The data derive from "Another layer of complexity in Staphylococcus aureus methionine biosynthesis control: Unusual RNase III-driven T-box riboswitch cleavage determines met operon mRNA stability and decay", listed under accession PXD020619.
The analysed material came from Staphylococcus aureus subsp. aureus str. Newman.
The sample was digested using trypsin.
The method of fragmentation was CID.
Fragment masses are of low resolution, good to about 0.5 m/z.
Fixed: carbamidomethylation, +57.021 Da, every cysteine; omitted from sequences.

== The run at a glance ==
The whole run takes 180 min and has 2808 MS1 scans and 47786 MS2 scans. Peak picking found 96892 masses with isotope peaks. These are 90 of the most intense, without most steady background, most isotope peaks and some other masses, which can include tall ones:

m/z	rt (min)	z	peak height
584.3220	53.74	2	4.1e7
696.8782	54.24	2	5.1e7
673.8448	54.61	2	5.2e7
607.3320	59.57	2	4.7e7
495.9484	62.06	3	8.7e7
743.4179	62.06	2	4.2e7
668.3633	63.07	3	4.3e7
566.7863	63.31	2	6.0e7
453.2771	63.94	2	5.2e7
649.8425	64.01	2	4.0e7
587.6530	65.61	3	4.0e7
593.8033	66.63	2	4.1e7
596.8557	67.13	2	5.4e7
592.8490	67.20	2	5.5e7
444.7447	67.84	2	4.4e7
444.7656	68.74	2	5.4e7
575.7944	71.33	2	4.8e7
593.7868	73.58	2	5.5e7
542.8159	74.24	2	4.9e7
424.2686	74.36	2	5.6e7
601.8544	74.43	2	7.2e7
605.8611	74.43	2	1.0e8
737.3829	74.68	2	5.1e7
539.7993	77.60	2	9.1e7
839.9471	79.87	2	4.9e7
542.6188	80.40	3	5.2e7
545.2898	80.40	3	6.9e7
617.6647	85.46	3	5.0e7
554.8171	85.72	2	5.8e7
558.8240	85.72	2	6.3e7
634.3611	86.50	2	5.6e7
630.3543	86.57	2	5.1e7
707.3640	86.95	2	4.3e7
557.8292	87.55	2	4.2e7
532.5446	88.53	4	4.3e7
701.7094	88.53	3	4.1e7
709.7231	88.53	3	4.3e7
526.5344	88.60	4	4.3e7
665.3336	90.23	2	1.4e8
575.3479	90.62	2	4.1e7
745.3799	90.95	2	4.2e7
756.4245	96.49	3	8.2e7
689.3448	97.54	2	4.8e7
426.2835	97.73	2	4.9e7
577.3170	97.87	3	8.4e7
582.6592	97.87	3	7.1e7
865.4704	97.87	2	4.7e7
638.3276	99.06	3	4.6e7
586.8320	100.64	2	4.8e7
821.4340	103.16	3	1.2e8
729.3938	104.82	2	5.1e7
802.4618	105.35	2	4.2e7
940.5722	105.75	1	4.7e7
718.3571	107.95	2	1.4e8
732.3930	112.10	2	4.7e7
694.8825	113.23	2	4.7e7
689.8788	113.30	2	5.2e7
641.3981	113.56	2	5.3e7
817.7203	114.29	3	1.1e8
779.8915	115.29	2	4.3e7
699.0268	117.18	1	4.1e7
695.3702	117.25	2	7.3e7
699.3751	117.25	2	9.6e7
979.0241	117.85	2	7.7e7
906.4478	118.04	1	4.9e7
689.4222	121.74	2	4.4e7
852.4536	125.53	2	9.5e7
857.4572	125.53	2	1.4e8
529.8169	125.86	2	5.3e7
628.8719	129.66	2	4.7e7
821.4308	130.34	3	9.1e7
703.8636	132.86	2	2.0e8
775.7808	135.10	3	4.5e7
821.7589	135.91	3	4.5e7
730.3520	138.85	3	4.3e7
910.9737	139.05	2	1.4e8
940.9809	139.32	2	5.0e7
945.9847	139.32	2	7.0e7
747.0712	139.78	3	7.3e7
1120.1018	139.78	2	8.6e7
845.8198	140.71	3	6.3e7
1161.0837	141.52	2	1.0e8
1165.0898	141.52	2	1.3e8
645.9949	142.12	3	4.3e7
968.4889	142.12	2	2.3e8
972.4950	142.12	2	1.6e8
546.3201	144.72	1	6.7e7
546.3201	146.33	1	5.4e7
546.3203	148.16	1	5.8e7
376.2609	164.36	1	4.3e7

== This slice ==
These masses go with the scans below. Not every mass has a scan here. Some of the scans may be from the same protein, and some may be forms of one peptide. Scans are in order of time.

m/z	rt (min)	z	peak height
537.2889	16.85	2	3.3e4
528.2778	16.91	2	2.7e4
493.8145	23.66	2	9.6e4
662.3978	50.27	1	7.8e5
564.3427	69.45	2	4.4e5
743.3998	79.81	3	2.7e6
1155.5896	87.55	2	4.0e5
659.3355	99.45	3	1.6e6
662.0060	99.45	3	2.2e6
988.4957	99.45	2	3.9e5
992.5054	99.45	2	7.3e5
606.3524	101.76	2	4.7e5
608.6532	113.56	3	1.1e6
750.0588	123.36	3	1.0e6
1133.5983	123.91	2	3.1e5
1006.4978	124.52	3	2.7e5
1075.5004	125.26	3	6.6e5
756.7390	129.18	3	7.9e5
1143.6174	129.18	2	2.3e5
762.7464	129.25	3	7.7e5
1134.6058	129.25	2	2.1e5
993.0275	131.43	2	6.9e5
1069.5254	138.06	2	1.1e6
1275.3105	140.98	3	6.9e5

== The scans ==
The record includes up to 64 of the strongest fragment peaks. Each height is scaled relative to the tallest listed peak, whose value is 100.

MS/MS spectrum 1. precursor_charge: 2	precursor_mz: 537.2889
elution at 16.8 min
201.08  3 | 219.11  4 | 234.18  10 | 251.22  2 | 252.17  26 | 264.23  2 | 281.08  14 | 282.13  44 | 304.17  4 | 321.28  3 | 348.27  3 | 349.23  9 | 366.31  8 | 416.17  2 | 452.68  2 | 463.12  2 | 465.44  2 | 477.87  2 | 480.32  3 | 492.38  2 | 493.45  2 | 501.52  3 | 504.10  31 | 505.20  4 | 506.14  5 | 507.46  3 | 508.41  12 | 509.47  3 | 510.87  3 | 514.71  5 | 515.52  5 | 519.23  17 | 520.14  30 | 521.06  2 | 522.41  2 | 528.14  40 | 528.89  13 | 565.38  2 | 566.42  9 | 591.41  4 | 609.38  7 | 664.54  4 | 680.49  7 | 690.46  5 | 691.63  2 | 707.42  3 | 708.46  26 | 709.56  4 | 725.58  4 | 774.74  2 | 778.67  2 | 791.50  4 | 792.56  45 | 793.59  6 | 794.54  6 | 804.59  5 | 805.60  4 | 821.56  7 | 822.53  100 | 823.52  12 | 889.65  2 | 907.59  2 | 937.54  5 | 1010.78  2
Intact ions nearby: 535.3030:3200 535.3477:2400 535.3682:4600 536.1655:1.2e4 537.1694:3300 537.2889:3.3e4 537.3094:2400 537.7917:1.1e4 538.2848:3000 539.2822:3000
Peak assignments: 234.18 -> y2-H2O; 252.17 -> y2; 264.23 -> b2-H2O; 282.13 -> b2; 349.23 -> y3-NH3; 366.31 -> y3; 465.44 -> y4; 480.32 -> a4; 508.41 -> b4; 509.47 -> b4 13C; 528.14 -> precursor-H2O 2+; 566.42 -> y5; 591.41 -> b5-H2O; 609.38 -> b5; 690.46 -> b6-H2O; 691.63 -> b6-H2O 13C; 708.46 -> b6; 709.56 -> b6 13C; 792.56 -> y7; 793.59 -> y7 13C; 794.54 -> a7; 822.53 -> b7; 823.52 -> b7 13C
Possible identities:
1. R(+10)DPETVNPK(+8): confident
Source protein: Aspartate--tRNA ligase (aspS, A6QHH2)

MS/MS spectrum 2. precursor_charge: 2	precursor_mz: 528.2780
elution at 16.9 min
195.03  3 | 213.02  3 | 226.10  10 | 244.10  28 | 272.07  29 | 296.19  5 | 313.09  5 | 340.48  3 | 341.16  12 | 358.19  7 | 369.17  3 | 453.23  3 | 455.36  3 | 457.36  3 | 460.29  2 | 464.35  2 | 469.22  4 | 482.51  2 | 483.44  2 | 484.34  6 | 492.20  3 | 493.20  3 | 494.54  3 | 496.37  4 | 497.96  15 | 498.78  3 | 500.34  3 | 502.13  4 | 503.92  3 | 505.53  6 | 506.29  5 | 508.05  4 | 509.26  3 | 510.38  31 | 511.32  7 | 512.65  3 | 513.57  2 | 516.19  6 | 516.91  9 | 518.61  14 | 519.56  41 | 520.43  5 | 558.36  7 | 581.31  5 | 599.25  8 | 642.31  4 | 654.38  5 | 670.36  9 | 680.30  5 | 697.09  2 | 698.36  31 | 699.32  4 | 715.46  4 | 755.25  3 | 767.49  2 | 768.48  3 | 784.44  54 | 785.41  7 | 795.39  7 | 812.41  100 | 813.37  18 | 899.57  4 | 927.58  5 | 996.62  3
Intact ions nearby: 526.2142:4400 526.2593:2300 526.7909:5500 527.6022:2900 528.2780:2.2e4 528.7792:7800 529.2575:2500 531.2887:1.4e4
Peak assignments: 226.10 -> y2-H2O; 244.10 -> y2 or a2; 272.07 -> b2; 341.16 -> a3 or y3-NH3; 358.19 -> y3; 369.17 -> b3; 519.56 -> precursor-H2O 2+; 558.36 -> y5; 581.31 -> b5-H2O; 599.25 -> b5; 670.36 -> y6-NH3 or a6; 680.30 -> b6-H2O; 698.36 -> b6; 699.32 -> b6 13C; 784.44 -> y7; 785.41 -> y7 13C; 795.39 -> b7-NH3; 812.41 -> b7; 813.37 -> b7 13C
Possible identities:
1. RDPETVNPK: confident
Source protein: Aspartate--tRNA ligase (aspS, A6QHH2)

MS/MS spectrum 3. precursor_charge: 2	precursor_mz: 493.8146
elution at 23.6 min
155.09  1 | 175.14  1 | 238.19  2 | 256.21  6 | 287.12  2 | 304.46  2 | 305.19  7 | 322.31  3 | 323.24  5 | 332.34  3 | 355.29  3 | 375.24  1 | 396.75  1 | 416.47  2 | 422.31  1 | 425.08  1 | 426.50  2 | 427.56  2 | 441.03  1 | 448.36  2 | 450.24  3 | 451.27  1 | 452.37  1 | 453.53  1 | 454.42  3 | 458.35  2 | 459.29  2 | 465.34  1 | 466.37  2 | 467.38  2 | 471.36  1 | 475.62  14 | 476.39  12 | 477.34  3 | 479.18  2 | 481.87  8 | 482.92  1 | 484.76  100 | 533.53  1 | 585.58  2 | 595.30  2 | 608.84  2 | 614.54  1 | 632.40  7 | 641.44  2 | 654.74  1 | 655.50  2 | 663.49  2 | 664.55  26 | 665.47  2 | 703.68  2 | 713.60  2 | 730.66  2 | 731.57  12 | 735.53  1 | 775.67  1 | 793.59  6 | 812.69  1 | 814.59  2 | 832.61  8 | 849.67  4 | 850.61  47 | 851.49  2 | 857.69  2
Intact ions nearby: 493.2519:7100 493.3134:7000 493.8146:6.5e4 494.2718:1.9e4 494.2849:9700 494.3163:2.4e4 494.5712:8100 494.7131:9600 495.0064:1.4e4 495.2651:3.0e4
Peak assignments: 256.21 -> y2; 305.19 -> b3-H2O; 323.24 -> b3; 355.29 -> y3; 454.42 -> y4; 484.76 -> precursor-H2O 2+; 632.40 -> b6; 664.55 -> y6; 665.47 -> y6 13C; 731.57 -> b7; 793.59 -> y7; 832.61 -> b8; 850.61 -> y8; 851.49 -> y8 13C
Possible identities:
1. K(+8)GEPIVVTK(+8): confident
Source protein: a variant or close relative of Probable acetyl-CoA acyltransferase (SAV0354, Q99WM3)

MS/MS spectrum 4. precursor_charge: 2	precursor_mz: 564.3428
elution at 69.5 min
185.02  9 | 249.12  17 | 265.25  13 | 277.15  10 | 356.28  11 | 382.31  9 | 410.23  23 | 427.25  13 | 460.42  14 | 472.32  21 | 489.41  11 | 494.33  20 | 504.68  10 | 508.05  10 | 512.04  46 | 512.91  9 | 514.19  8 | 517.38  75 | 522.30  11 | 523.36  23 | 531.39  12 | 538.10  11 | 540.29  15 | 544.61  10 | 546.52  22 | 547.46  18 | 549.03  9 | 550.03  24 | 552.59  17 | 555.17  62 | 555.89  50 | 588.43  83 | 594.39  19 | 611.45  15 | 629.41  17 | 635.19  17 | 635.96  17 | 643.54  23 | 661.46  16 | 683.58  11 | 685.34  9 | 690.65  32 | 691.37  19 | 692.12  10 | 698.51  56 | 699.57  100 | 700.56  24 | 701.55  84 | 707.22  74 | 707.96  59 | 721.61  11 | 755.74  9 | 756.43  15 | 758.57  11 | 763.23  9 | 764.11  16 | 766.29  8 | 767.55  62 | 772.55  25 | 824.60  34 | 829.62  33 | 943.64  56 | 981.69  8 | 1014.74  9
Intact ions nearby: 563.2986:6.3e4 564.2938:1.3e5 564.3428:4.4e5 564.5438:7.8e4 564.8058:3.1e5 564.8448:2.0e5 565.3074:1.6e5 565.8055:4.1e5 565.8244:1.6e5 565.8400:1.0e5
Peak assignments: 356.28 -> b4; 410.23 -> b5-NH3; 427.25 -> b5; 460.42 -> y4; 472.32 -> y10 2+; 508.05 -> y11 2+; 517.38 -> y5; 522.30 -> b6-H2O; 523.36 -> b6-NH3; 540.29 -> b6; 555.17 -> precursor-H2O 2+; 588.43 -> y6; 594.39 -> b7-NH3; 611.45 -> b7; 701.55 -> y7; 772.55 -> y8; 829.62 -> y9; 943.64 -> y10; 981.69 -> b11; 1014.74 -> y11
Possible identities:
1. LANGALAGSILK: confident
Source protein: N-acetylglucosamine-6-phosphate deacetylase (nagA, A0A0H3K7G5)

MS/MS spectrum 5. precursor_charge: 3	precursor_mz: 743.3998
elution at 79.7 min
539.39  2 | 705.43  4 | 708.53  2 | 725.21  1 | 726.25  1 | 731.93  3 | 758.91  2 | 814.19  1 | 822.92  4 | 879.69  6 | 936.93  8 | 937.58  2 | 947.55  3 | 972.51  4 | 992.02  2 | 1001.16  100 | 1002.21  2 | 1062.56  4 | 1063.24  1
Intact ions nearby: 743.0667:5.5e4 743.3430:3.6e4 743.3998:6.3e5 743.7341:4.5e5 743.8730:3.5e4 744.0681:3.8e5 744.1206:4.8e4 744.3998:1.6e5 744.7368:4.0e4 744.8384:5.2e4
Peak assignments: 705.43 -> y20 3+; 708.53 -> y13 2+; 822.92 -> y15 2+; 879.69 -> y16 2+; 936.93 -> y17 2+; 972.51 -> y18 2+; 1001.16 -> y19 2+
Possible identities:
1. NIGADLQTEQALADK(+8)NIAQAK(+8): probable
Source protein: Flotillin-like protein FloA (floA, A6QHB6)

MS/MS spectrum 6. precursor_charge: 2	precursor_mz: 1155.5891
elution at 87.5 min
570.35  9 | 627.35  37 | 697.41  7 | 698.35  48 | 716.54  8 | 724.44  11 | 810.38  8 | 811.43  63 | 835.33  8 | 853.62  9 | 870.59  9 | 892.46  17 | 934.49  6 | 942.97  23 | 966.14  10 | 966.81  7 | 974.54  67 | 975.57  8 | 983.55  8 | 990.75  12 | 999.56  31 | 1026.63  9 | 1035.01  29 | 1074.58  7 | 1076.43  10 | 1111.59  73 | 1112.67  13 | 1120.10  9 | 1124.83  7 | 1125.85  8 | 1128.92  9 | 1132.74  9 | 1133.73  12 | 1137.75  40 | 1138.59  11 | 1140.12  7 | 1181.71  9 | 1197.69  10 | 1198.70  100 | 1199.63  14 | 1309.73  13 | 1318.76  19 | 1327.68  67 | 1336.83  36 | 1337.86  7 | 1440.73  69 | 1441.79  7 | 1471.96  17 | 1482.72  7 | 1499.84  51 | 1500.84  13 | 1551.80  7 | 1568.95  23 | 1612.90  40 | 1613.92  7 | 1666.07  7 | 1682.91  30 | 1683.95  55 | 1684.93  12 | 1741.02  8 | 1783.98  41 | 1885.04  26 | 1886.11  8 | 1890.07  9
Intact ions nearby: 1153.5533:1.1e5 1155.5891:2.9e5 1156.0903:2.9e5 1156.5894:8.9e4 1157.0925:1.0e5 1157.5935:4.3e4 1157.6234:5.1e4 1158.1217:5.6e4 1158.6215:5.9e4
Peak assignments: 570.35 -> y5; 627.35 -> y6; 698.35 -> y7; 724.44 -> b8-H2O; 811.43 -> y8; 853.62 -> b9-NH3; 870.59 -> b9; 892.46 -> y16 2+; 942.97 -> y17 2+; 974.54 -> y9; 975.57 -> y9 13C; 983.55 -> b10; 990.75 -> y18-H2O 2+; 999.56 -> y18 2+; 1035.01 -> y19 2+; 1111.59 -> y10; 1112.67 -> b11; 1120.10 -> y21 2+; 1181.71 -> b12-H2O; 1198.70 -> y11; 1309.73 -> y12-H2O; 1318.76 -> b13-H2O; 1327.68 -> y12; 1336.83 -> b13; 1337.86 -> b13 13C; 1440.73 -> y13; 1441.79 -> y13 13C; 1482.72 -> b14-NH3; 1499.84 -> b14; 1500.84 -> b14 13C; 1551.80 -> y14-NH3; 1568.95 -> y14; 1612.90 -> b15; 1613.92 -> b15 13C; 1682.91 -> y15; 1683.95 -> b16; 1684.93 -> b16 13C; 1741.02 -> b17; 1783.98 -> y16; 1885.04 -> y17; 1886.11 -> y17 13C
Possible identities:
1. AGLALTTNQLESHYLAGGNVDR(+10): confident
Source protein: Flotillin-like protein FloA (floA, A6QHB6)

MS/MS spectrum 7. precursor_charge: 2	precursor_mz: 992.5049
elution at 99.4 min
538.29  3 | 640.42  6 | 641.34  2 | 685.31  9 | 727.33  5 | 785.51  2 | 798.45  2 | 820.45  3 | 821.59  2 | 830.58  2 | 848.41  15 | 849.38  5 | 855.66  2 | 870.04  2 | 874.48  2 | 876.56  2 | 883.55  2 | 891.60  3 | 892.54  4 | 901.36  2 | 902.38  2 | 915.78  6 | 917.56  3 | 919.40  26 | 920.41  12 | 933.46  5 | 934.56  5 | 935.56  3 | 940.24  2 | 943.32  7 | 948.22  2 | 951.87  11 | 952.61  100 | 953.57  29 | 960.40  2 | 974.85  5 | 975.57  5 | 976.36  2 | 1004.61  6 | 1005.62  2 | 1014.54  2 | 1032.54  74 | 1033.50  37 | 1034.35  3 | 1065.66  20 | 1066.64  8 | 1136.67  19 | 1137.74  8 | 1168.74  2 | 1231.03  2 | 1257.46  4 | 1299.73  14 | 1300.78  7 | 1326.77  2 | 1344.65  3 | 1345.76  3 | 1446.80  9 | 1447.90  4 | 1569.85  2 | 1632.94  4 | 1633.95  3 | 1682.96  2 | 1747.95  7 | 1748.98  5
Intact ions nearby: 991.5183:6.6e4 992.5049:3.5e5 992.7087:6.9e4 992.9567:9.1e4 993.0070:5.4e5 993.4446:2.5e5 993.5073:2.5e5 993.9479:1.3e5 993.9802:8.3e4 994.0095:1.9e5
Peak assignments: 538.29 -> b5; 640.42 -> y5; 641.34 -> y5 13C; 685.31 -> b6; 727.33 -> y6; 820.45 -> a7; 848.41 -> b7; 849.38 -> b7 13C; 901.36 -> b8-H2O; 902.38 -> b8-NH3; 919.40 -> b8; 920.41 -> b8 13C; 952.61 -> y8; 953.57 -> y8 13C; 1014.54 -> b9-H2O; 1032.54 -> b9; 1033.50 -> b9 13C; 1065.66 -> y9; 1066.64 -> y9 13C; 1136.67 -> y10; 1137.74 -> y10 13C; 1299.73 -> y11; 1300.78 -> y11 13C; 1344.65 -> b12; 1345.76 -> b12 13C; 1446.80 -> y12; 1447.90 -> y12 13C; 1569.85 -> b14; 1632.94 -> y14; 1633.95 -> y14 13C; 1747.95 -> y15; 1748.98 -> y15 13C
Possible identities:
1. VHDGEFYALPQSPQLFK(+8): confident
Source protein: Aspartate--tRNA ligase (aspS, A6QHH2)

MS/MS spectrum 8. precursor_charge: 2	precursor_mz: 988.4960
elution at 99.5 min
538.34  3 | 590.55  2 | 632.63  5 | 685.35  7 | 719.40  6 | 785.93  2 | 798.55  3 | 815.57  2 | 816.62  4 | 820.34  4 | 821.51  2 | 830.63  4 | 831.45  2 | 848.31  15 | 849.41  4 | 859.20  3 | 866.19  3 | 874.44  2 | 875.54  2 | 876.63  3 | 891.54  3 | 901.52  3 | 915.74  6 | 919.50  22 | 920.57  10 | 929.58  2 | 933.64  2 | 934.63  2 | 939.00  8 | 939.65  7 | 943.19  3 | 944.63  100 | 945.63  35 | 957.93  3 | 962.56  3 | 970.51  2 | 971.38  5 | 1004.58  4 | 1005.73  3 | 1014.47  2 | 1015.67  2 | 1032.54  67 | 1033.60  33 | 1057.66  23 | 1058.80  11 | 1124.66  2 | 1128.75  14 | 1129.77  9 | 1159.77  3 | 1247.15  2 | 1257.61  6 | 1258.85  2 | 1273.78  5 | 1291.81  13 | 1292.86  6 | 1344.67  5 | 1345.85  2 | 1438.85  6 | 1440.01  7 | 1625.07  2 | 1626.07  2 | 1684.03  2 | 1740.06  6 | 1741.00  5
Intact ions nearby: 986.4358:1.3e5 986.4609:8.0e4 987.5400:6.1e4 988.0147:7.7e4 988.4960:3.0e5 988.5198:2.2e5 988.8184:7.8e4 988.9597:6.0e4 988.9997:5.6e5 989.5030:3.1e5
Compared with scan 7, the neutral mass is about 8.02 Da lighter. Recurring here: scan 7's b5, b6, b7, b8, b9 and b12. Moved by the same mass: scan 7's y6 to 719.40, y8 to 944.63, y9 to 1057.66, y10 to 1128.75, y11 to 1291.81.
Peak assignments: 538.34 -> b5; 685.35 -> b6; 719.40 -> y6; 820.34 -> a7; 848.31 -> b7; 849.41 -> b7 13C; 891.54 -> a8; 901.52 -> b8-H2O; 919.50 -> b8; 920.57 -> b8 13C; 939.00 -> y16 2+; 944.63 -> y8; 945.63 -> y8 13C; 1004.58 -> a9; 1014.47 -> b9-H2O; 1032.54 -> b9; 1033.60 -> b9 13C; 1057.66 -> y9; 1058.80 -> y9 13C; 1128.75 -> y10; 1129.77 -> y10 13C; 1257.61 -> b11; 1273.78 -> y11-H2O; 1291.81 -> y11; 1292.86 -> y11 13C; 1344.67 -> b12; 1345.85 -> b12 13C; 1438.85 -> y12; 1440.01 -> y12 13C; 1740.06 -> y15; 1741.00 -> y15 13C
Possible identities:
1. VHDGEFYALPQSPQLFK: confident
Source protein: Aspartate--tRNA ligase (aspS, A6QHH2)

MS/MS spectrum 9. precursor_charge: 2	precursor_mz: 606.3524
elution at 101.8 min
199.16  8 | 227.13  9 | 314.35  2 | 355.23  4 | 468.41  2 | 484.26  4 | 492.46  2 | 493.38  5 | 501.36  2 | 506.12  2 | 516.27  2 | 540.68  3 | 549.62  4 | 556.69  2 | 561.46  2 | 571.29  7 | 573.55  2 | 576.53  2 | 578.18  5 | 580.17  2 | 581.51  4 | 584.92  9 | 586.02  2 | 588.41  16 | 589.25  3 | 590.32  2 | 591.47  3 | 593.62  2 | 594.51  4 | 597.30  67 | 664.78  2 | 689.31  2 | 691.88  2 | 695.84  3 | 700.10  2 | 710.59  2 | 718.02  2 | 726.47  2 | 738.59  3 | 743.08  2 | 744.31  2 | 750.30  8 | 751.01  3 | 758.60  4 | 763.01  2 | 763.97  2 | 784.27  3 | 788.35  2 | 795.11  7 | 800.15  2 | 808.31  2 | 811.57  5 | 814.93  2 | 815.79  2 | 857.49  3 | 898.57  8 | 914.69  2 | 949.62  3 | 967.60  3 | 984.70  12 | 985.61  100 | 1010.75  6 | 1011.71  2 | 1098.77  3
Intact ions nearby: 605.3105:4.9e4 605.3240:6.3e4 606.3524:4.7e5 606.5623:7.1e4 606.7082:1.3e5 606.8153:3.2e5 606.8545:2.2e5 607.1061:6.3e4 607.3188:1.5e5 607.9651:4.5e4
Peak assignments: 199.16 -> a2; 227.13 -> b2; 355.23 -> y3; 468.41 -> y4; 493.38 -> y9 2+; 516.27 -> b5; 581.51 -> y5; 597.30 -> precursor-H2O 2+; 726.47 -> b7-H2O; 744.31 -> b7; 811.57 -> y7; 857.49 -> b8; 898.57 -> y8; 967.60 -> y9-H2O; 985.61 -> y9; 1098.77 -> y10
Possible identities:
1. ILSSDDILSLK(+8): confident
Source protein: Dihydrolipoyl dehydrogenase (lpdA, A0A0H3K8R2)

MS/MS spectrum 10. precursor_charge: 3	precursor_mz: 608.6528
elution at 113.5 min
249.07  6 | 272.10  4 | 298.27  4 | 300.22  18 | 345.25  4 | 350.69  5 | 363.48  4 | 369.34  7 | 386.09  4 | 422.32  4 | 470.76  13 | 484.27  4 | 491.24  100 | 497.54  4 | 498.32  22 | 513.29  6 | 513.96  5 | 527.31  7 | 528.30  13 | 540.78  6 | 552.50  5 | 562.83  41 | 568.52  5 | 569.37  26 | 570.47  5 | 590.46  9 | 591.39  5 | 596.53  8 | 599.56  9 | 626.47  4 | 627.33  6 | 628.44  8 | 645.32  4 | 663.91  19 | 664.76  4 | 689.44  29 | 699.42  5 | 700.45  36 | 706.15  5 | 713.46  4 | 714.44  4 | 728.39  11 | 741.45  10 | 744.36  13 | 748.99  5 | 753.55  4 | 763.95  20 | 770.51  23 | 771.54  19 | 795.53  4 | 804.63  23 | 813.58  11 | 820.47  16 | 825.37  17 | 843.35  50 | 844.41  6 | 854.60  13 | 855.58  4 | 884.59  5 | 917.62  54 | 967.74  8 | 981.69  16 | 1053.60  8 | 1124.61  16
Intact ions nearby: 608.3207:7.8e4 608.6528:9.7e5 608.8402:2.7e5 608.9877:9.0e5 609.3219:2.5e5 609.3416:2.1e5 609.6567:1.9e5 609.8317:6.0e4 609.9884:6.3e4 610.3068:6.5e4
Peak assignments: 298.27 -> y2; 300.22 -> a3; 350.69 -> y6 2+; 369.34 -> y3; 422.32 -> b8 2+; 470.76 -> b9 2+; 491.24 -> y9 2+; 498.32 -> y4; 527.31 -> b10 2+; 528.30 -> b5; 540.78 -> y10 2+; 562.83 -> b11 2+; 569.37 -> y5; 570.47 -> y5 13C; 596.53 -> y11-H2O 2+; 628.44 -> b12 2+; 663.91 -> b13 2+; 700.45 -> y6; 713.46 -> y13 2+; 728.39 -> b14 2+; 744.36 -> b7; 748.99 -> y14 2+; 763.95 -> b15 2+; 804.63 -> y15-H2O 2+; 813.58 -> y15 2+; 820.47 -> b16 2+; 843.35 -> b8; 844.41 -> b8 13C; 884.59 -> y8; 981.69 -> y9; 1053.60 -> b10; 1124.61 -> b11
Possible identities:
1. VVEAESEVPLAMAEALR(+10): confident
Source protein: Flotillin-like protein FloA (floA, A6QHB6)

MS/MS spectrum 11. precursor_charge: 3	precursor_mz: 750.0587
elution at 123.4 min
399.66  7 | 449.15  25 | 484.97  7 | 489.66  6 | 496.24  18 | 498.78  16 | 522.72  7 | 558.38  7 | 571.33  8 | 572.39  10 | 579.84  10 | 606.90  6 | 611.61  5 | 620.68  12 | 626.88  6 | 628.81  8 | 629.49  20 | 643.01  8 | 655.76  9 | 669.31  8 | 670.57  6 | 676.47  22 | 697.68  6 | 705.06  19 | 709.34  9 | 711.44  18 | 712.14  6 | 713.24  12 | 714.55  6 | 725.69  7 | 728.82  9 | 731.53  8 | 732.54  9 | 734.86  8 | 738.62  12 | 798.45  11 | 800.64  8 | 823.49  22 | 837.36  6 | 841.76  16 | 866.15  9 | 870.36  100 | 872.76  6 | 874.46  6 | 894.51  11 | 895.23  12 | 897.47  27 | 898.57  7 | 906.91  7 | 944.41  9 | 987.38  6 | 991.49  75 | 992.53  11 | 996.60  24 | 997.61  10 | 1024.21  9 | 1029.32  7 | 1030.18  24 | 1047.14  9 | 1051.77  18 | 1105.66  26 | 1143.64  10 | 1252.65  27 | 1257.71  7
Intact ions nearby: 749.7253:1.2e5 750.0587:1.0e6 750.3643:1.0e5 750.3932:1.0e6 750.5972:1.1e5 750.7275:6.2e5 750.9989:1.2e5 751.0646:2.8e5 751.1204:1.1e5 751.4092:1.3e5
Peak assignments: 399.66 -> b7 2+; 498.78 -> b9 2+; 571.33 -> b5; 572.39 -> b10 2+ or y5-NH3; 626.88 -> y11 2+; 629.49 -> b11 2+; 676.47 -> y6 or y12 2+; 798.45 -> b7; 823.49 -> y7; 894.51 -> y8; 895.23 -> b16 2+; 897.47 -> b8; 898.57 -> b8 13C; 991.49 -> y9; 992.53 -> y9 13C; 996.60 -> b9; 997.61 -> b9 13C; 1051.77 -> b19 2+; 1105.66 -> y10; 1143.64 -> b10; 1252.65 -> y11; 1257.71 -> b11
Possible identities:
1. DREGIVQVVFNPAFSEEALK: confident
Source protein: Aspartate--tRNA ligase (aspS, A6QHH2)

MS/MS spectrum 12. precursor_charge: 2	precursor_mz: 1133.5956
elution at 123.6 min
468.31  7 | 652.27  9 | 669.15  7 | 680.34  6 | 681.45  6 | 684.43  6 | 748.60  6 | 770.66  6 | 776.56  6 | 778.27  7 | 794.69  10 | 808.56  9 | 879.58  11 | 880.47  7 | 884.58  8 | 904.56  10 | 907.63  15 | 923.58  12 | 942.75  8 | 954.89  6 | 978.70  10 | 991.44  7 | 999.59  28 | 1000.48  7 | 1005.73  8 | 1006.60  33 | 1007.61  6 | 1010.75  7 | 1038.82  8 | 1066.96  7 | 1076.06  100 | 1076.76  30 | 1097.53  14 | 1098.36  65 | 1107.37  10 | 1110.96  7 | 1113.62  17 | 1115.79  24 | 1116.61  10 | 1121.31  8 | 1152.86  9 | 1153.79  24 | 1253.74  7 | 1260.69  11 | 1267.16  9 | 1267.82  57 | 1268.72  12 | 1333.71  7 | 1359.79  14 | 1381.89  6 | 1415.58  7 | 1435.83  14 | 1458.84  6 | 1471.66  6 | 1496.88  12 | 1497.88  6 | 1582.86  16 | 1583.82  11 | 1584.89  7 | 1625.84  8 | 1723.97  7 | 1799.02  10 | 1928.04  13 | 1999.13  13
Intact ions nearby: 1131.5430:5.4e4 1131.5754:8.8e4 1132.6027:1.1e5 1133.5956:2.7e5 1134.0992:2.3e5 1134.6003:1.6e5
Peak assignments: 684.43 -> y6; 808.56 -> b7; 879.58 -> a8; 884.58 -> y8-H2O; 907.63 -> b8; 978.70 -> a9; 999.59 -> y9; 1000.48 -> y9 13C; 1006.60 -> b9; 1007.61 -> b9 13C; 1076.06 -> y19 2+; 1113.62 -> y10; 1153.79 -> b10; 1260.69 -> y11; 1267.82 -> b11; 1268.72 -> b11 13C; 1359.79 -> y12; 1435.83 -> b13; 1458.84 -> y13; 1582.86 -> b14; 1583.82 -> b14 13C; 1799.02 -> y16 or b16; 1928.04 -> b17; 1999.13 -> b18
Possible identities:
1. DR(+10)EGIVQVVFNPAFSEEALK(+8): confident
Source protein: Aspartate--tRNA ligase (aspS, A6QHH2)

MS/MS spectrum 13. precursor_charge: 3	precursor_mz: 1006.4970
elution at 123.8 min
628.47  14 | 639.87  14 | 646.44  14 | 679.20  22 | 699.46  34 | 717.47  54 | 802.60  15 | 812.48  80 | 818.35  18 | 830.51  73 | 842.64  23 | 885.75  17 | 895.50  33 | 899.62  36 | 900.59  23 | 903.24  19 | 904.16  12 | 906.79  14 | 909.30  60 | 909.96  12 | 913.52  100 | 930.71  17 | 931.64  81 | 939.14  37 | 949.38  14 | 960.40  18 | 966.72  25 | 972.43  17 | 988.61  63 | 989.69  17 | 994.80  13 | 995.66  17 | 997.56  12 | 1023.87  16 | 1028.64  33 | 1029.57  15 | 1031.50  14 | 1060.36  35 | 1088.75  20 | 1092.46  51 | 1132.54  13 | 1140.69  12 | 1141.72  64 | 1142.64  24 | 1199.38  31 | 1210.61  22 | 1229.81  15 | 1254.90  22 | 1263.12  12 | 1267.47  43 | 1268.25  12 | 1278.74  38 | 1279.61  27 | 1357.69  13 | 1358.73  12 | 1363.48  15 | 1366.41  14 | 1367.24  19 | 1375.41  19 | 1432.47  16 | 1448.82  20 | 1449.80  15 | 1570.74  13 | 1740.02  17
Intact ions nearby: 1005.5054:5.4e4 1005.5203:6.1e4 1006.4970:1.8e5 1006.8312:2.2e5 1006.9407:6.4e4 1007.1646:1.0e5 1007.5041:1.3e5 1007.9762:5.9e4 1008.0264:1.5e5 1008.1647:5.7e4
Peak assignments: 818.35 -> b7-NH3; 842.64 -> y7; 885.75 -> y24 3+; 895.50 -> y16 2+; 899.62 -> y8; 900.59 -> y8 13C; 909.30 -> y25 3+; 939.14 -> b17 2+; 966.72 -> y18 2+; 972.43 -> b8; 995.66 -> b18 2+; 1023.87 -> y19 2+; 1028.64 -> y9; 1029.57 -> y9 13C; 1060.36 -> b19 2+; 1088.75 -> b20 2+; 1092.46 -> y20 2+; 1141.72 -> y10; 1142.64 -> y10 13C; 1199.38 -> y22 2+; 1210.61 -> b11-H2O or b22 2+; 1263.12 -> y23 2+; 1267.47 -> b23 2+; 1278.74 -> y11; 1279.61 -> y11 13C; 1357.69 -> b12; 1358.73 -> b12 13C; 1363.48 -> y25 2+; 1366.41 -> b25-H2O 2+; 1375.41 -> b25 2+; 1432.47 -> b26 2+; 1448.82 -> y13; 1449.80 -> y13 13C; 1740.02 -> b16
Possible identities:
1. YEAEQDVHNAAEIVGIHLEGPFISENK(+8): confident
Source protein: N-acetylglucosamine-6-phosphate deacetylase (nagA, A0A0H3K7G5)

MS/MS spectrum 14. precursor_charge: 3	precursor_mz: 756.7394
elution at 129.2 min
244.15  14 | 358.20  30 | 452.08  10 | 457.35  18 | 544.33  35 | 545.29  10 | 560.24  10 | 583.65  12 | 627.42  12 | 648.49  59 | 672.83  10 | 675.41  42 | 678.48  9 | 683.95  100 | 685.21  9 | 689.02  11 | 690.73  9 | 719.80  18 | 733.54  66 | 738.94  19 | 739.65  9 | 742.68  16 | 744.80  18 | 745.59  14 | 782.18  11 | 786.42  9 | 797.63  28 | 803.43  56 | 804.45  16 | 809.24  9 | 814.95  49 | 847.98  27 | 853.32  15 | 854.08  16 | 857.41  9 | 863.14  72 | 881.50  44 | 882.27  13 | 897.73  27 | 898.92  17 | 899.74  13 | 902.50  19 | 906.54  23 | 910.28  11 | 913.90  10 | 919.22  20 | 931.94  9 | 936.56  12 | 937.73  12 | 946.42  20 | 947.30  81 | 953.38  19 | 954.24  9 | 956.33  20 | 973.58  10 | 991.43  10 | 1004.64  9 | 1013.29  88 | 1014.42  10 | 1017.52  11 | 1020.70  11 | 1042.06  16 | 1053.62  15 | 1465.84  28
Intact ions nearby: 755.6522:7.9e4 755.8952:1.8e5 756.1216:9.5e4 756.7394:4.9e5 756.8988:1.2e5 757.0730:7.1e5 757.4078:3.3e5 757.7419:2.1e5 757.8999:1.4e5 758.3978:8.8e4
Peak assignments: 244.15 -> y2; 358.20 -> y3; 457.35 -> y4; 544.33 -> y5; 545.29 -> y5 13C; 648.49 -> b13 2+; 675.41 -> y6; 683.95 -> b14 2+; 733.54 -> b15 2+; 786.42 -> y7-NH3; 797.63 -> b16 2+; 803.43 -> y7; 804.45 -> y7 13C; 854.08 -> b17-H2O 2+; 857.41 -> y16 2+; 863.14 -> b17 2+; 897.73 -> b18-H2O 2+; 902.50 -> y8; 906.54 -> b18 2+; 913.90 -> y17 2+; 936.56 -> b10-H2O; 947.30 -> b19-H2O 2+; 956.33 -> b19 2+; 973.58 -> y9; 1013.29 -> b20 2+; 1053.62 -> b11; 1465.84 -> b15
Possible identities:
1. AAAIDLAGRDVLEAVQMSVNPK: confident
Source protein: Flotillin-like protein FloA (floA, A6QHB6)

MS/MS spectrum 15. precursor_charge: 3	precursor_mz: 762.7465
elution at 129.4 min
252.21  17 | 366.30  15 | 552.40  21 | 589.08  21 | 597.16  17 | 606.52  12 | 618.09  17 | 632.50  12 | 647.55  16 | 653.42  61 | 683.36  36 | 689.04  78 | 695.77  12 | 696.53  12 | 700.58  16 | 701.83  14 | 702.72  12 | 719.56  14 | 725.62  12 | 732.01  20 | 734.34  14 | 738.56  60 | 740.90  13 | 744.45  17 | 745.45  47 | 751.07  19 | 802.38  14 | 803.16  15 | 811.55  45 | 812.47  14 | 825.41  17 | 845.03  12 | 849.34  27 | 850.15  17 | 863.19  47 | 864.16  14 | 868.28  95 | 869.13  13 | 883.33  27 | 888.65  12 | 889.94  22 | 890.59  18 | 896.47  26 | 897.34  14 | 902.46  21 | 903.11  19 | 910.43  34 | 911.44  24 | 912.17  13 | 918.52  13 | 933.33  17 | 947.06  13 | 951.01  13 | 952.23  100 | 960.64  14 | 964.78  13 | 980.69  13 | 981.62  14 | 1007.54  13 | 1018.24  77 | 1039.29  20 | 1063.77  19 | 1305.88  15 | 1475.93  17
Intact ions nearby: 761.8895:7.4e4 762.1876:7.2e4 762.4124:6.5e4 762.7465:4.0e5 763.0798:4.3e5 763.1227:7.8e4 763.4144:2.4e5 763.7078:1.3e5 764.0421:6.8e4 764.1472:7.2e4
Peak assignments: 252.21 -> y2; 366.30 -> y3; 552.40 -> y5; 589.08 -> b12 2+; 653.42 -> b13 2+; 683.36 -> y6 or b8; 689.04 -> b14 2+; 719.56 -> y13 2+; 738.56 -> b15 2+; 802.38 -> y14 2+ or b16 2+; 811.55 -> y7; 812.47 -> y7 13C; 849.34 -> b9; 850.15 -> b9 13C; 868.28 -> b17 2+; 902.46 -> b18-H2O 2+; 910.43 -> y8; 952.23 -> b19-H2O 2+; 980.69 -> y18 2+; 981.62 -> y9; 1018.24 -> b20 2+; 1063.77 -> b11 or y20-H2O 2+; 1305.88 -> b13; 1475.93 -> b15
Possible identities:
1. AAAIDLAGR(+10)DVLEAVQMSVNPK(+8): confident
Source protein: Flotillin-like protein FloA (floA, A6QHB6)

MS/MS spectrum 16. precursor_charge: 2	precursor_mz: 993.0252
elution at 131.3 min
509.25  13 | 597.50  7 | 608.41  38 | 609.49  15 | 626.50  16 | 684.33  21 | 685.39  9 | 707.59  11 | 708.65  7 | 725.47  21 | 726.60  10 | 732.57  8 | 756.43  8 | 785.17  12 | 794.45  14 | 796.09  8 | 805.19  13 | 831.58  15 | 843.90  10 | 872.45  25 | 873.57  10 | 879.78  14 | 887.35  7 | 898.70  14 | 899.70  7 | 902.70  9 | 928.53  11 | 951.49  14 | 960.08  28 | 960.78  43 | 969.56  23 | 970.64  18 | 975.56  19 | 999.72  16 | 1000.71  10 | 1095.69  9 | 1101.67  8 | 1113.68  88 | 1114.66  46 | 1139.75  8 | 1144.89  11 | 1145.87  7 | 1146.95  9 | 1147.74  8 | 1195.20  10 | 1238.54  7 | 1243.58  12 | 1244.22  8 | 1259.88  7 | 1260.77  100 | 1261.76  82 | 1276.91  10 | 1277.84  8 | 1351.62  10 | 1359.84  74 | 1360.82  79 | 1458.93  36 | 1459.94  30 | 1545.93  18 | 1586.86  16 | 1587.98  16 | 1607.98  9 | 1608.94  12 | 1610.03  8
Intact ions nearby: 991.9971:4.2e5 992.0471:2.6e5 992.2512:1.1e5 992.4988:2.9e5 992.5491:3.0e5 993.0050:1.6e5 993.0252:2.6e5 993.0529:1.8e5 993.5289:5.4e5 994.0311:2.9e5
Against scan 12, the neutral mass is about 281.14 Da lighter. Shared peaks include that scan's y9, y10, y11, y12 and y13. Moved by the same mass: scan 12's b8 to 626.50 (b6 here), b9 to 725.47 (b7 here).
Peak assignments: 597.50 -> y5; 608.41 -> b6-H2O; 626.50 -> b6; 707.59 -> b7-H2O; 725.47 -> b7; 726.60 -> b7 13C; 785.17 -> y14-H2O 2+; 831.58 -> y7; 902.70 -> y8; 928.53 -> y17 2+; 969.56 -> b9-NH3; 970.64 -> b9-NH3 13C; 999.72 -> y9; 1000.71 -> y9 13C; 1095.69 -> y10-H2O; 1113.68 -> y10; 1114.66 -> y10 13C; 1260.77 -> y11; 1261.76 -> y11 13C; 1359.84 -> y12; 1458.93 -> y13; 1459.94 -> y13 13C; 1586.86 -> y14; 1587.98 -> y14 13C
Possible identities:
1. EGIVQVVFNPAFSEEALK(+8): confident
Source protein: Aspartate--tRNA ligase (aspS, A6QHH2)

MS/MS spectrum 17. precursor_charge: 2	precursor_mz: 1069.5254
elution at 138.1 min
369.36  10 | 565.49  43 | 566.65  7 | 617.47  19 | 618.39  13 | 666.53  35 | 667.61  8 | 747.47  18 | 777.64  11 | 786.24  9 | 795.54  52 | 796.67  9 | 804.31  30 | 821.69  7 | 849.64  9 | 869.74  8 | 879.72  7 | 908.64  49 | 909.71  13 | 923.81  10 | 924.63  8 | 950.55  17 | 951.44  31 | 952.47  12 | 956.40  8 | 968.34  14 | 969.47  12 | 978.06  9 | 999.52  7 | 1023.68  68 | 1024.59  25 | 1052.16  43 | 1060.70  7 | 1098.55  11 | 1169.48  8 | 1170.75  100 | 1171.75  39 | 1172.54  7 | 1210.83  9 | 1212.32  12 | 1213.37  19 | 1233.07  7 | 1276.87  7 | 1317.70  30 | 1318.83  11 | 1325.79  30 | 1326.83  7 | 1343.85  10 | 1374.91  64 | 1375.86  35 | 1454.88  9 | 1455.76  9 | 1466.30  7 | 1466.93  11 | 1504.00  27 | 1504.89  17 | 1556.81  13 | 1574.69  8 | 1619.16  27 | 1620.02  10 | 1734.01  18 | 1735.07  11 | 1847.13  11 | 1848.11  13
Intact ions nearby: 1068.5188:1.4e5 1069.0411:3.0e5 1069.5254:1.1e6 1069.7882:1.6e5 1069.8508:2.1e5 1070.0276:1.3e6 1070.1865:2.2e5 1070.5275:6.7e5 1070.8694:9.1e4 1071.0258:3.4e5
Peak assignments: 369.36 -> y3; 565.49 -> y5; 566.65 -> y5 13C; 617.47 -> b5-H2O; 666.53 -> y6; 667.61 -> y6 13C; 747.47 -> b6-NH3; 777.64 -> y7-H2O; 795.54 -> y7; 796.67 -> y7 13C; 804.31 -> b7-NH3; 821.69 -> b7; 908.64 -> y8; 909.71 -> y8 13C; 950.55 -> b8-H2O; 951.44 -> b8-NH3; 952.47 -> b8-NH3 13C; 968.34 -> b8; 1023.68 -> y9; 1024.59 -> y9 13C; 1060.70 -> precursor-H2O 2+; 1098.55 -> b9-NH3; 1170.75 -> y10; 1171.75 -> y10 13C; 1317.70 -> y11; 1318.83 -> y11 13C; 1325.79 -> b11-H2O; 1326.83 -> b11-H2O 13C; 1343.85 -> b11; 1374.91 -> y12; 1375.86 -> y12 13C; 1454.88 -> b12-H2O; 1455.76 -> b12-NH3; 1504.00 -> y13; 1504.89 -> y13 13C; 1556.81 -> b13-NH3; 1734.01 -> y15; 1735.07 -> y15 13C; 1847.13 -> y16; 1848.11 -> y16 13C
Possible identities:
1. QYLDDEGFFDIETPVLTK(+8): confident
Source protein: Aspartate--tRNA ligase (aspS, A6QHH2)

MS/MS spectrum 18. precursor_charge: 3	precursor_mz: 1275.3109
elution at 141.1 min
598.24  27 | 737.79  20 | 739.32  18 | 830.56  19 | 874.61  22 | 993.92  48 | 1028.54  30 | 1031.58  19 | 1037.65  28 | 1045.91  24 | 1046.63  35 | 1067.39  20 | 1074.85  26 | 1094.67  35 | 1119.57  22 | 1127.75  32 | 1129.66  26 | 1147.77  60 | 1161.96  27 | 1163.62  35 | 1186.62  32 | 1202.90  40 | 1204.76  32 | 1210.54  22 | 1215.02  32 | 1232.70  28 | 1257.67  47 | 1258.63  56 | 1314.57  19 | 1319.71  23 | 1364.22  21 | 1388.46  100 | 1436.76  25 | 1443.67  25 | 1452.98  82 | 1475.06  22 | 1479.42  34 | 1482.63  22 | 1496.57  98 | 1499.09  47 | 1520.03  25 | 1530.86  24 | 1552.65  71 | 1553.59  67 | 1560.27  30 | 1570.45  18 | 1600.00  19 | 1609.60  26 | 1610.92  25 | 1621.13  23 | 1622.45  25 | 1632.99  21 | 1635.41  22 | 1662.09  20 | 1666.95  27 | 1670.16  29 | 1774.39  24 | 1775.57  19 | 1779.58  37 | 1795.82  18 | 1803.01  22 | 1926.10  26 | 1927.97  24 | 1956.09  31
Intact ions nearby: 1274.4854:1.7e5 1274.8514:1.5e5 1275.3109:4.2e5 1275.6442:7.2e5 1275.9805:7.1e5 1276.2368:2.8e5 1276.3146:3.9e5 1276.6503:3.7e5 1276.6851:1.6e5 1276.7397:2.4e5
Peak assignments: 1031.58 -> b9-H2O; 1215.02 -> y22 2+; 1258.63 -> y23 2+; 1388.46 -> y26 2+; 1452.98 -> y27 2+; 1496.57 -> y28 2+; 1520.03 -> y14; 1552.65 -> y29 2+; 1570.45 -> b29-H2O 2+; 1609.60 -> y30 2+; 1774.39 -> y33 2+
Possible identities:
1. YLSENLLSEGTTSYLATTMTQSTDK(+8)IDNALTNIAK(+8): probable
Source protein: N-acetylglucosamine-6-phosphate deacetylase (nagA, A0A0H3K7G5)

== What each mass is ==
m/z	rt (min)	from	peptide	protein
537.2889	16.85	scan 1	R(+10)DPETVNPK(+8)	aspS
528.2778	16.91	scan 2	RDPETVNPK	aspS
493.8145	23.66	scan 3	K(+8)GEPIVVTK(+8)	a variant or close relative of SAV0354
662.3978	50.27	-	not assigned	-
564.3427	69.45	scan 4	LANGALAGSILK	nagA
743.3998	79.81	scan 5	NIGADLQTEQALADK(+8)NIAQAK(+8)	floA
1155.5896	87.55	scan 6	AGLALTTNQLESHYLAGGNVDR(+10)	floA
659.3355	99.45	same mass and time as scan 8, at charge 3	VHDGEFYALPQSPQLFK	aspS
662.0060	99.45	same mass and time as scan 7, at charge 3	VHDGEFYALPQSPQLFK(+8)	aspS
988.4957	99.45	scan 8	VHDGEFYALPQSPQLFK	aspS
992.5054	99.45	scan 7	VHDGEFYALPQSPQLFK(+8)	aspS
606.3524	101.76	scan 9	ILSSDDILSLK(+8)	lpdA
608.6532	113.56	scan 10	VVEAESEVPLAMAEALR(+10)	floA
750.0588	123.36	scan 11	DREGIVQVVFNPAFSEEALK	aspS
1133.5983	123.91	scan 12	DR(+10)EGIVQVVFNPAFSEEALK(+8)	aspS
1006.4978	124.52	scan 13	YEAEQDVHNAAEIVGIHLEGPFISENK(+8)	nagA
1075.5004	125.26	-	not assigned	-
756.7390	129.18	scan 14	AAAIDLAGRDVLEAVQMSVNPK	floA
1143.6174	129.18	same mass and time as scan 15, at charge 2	AAAIDLAGR(+10)DVLEAVQMSVNPK(+8)	floA
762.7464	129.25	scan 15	AAAIDLAGR(+10)DVLEAVQMSVNPK(+8)	floA
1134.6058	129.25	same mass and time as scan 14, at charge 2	AAAIDLAGRDVLEAVQMSVNPK	floA
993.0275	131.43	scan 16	EGIVQVVFNPAFSEEALK(+8)	aspS
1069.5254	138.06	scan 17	QYLDDEGFFDIETPVLTK(+8)	aspS
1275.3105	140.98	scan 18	YLSENLLSEGTTSYLATTMTQSTDK(+8)IDNALTNIAK(+8)	nagA

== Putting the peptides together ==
- Scans 1, 2, 7, 8, 11, 12, 16 and 17: 5 peptides of Aspartate--tRNA ligase (aspS, A6QHH2). These scans cover residues 42-61, 81-89, 156-173 and 188-204 of its 588 residues.
- Scans 4, 13 and 18: 3 peptides of N-acetylglucosamine-6-phosphate deacetylase (nagA, A0A0H3K7G5). These scans cover residues 87-148 and 312-323 of its 393 residues.
- Scans 5, 6, 10, 14 and 15: 4 peptides of Flotillin-like protein FloA (floA, A6QHB6). These scans cover residues 67-88, 108-129, 228-248 and 274-290 of its 329 residues.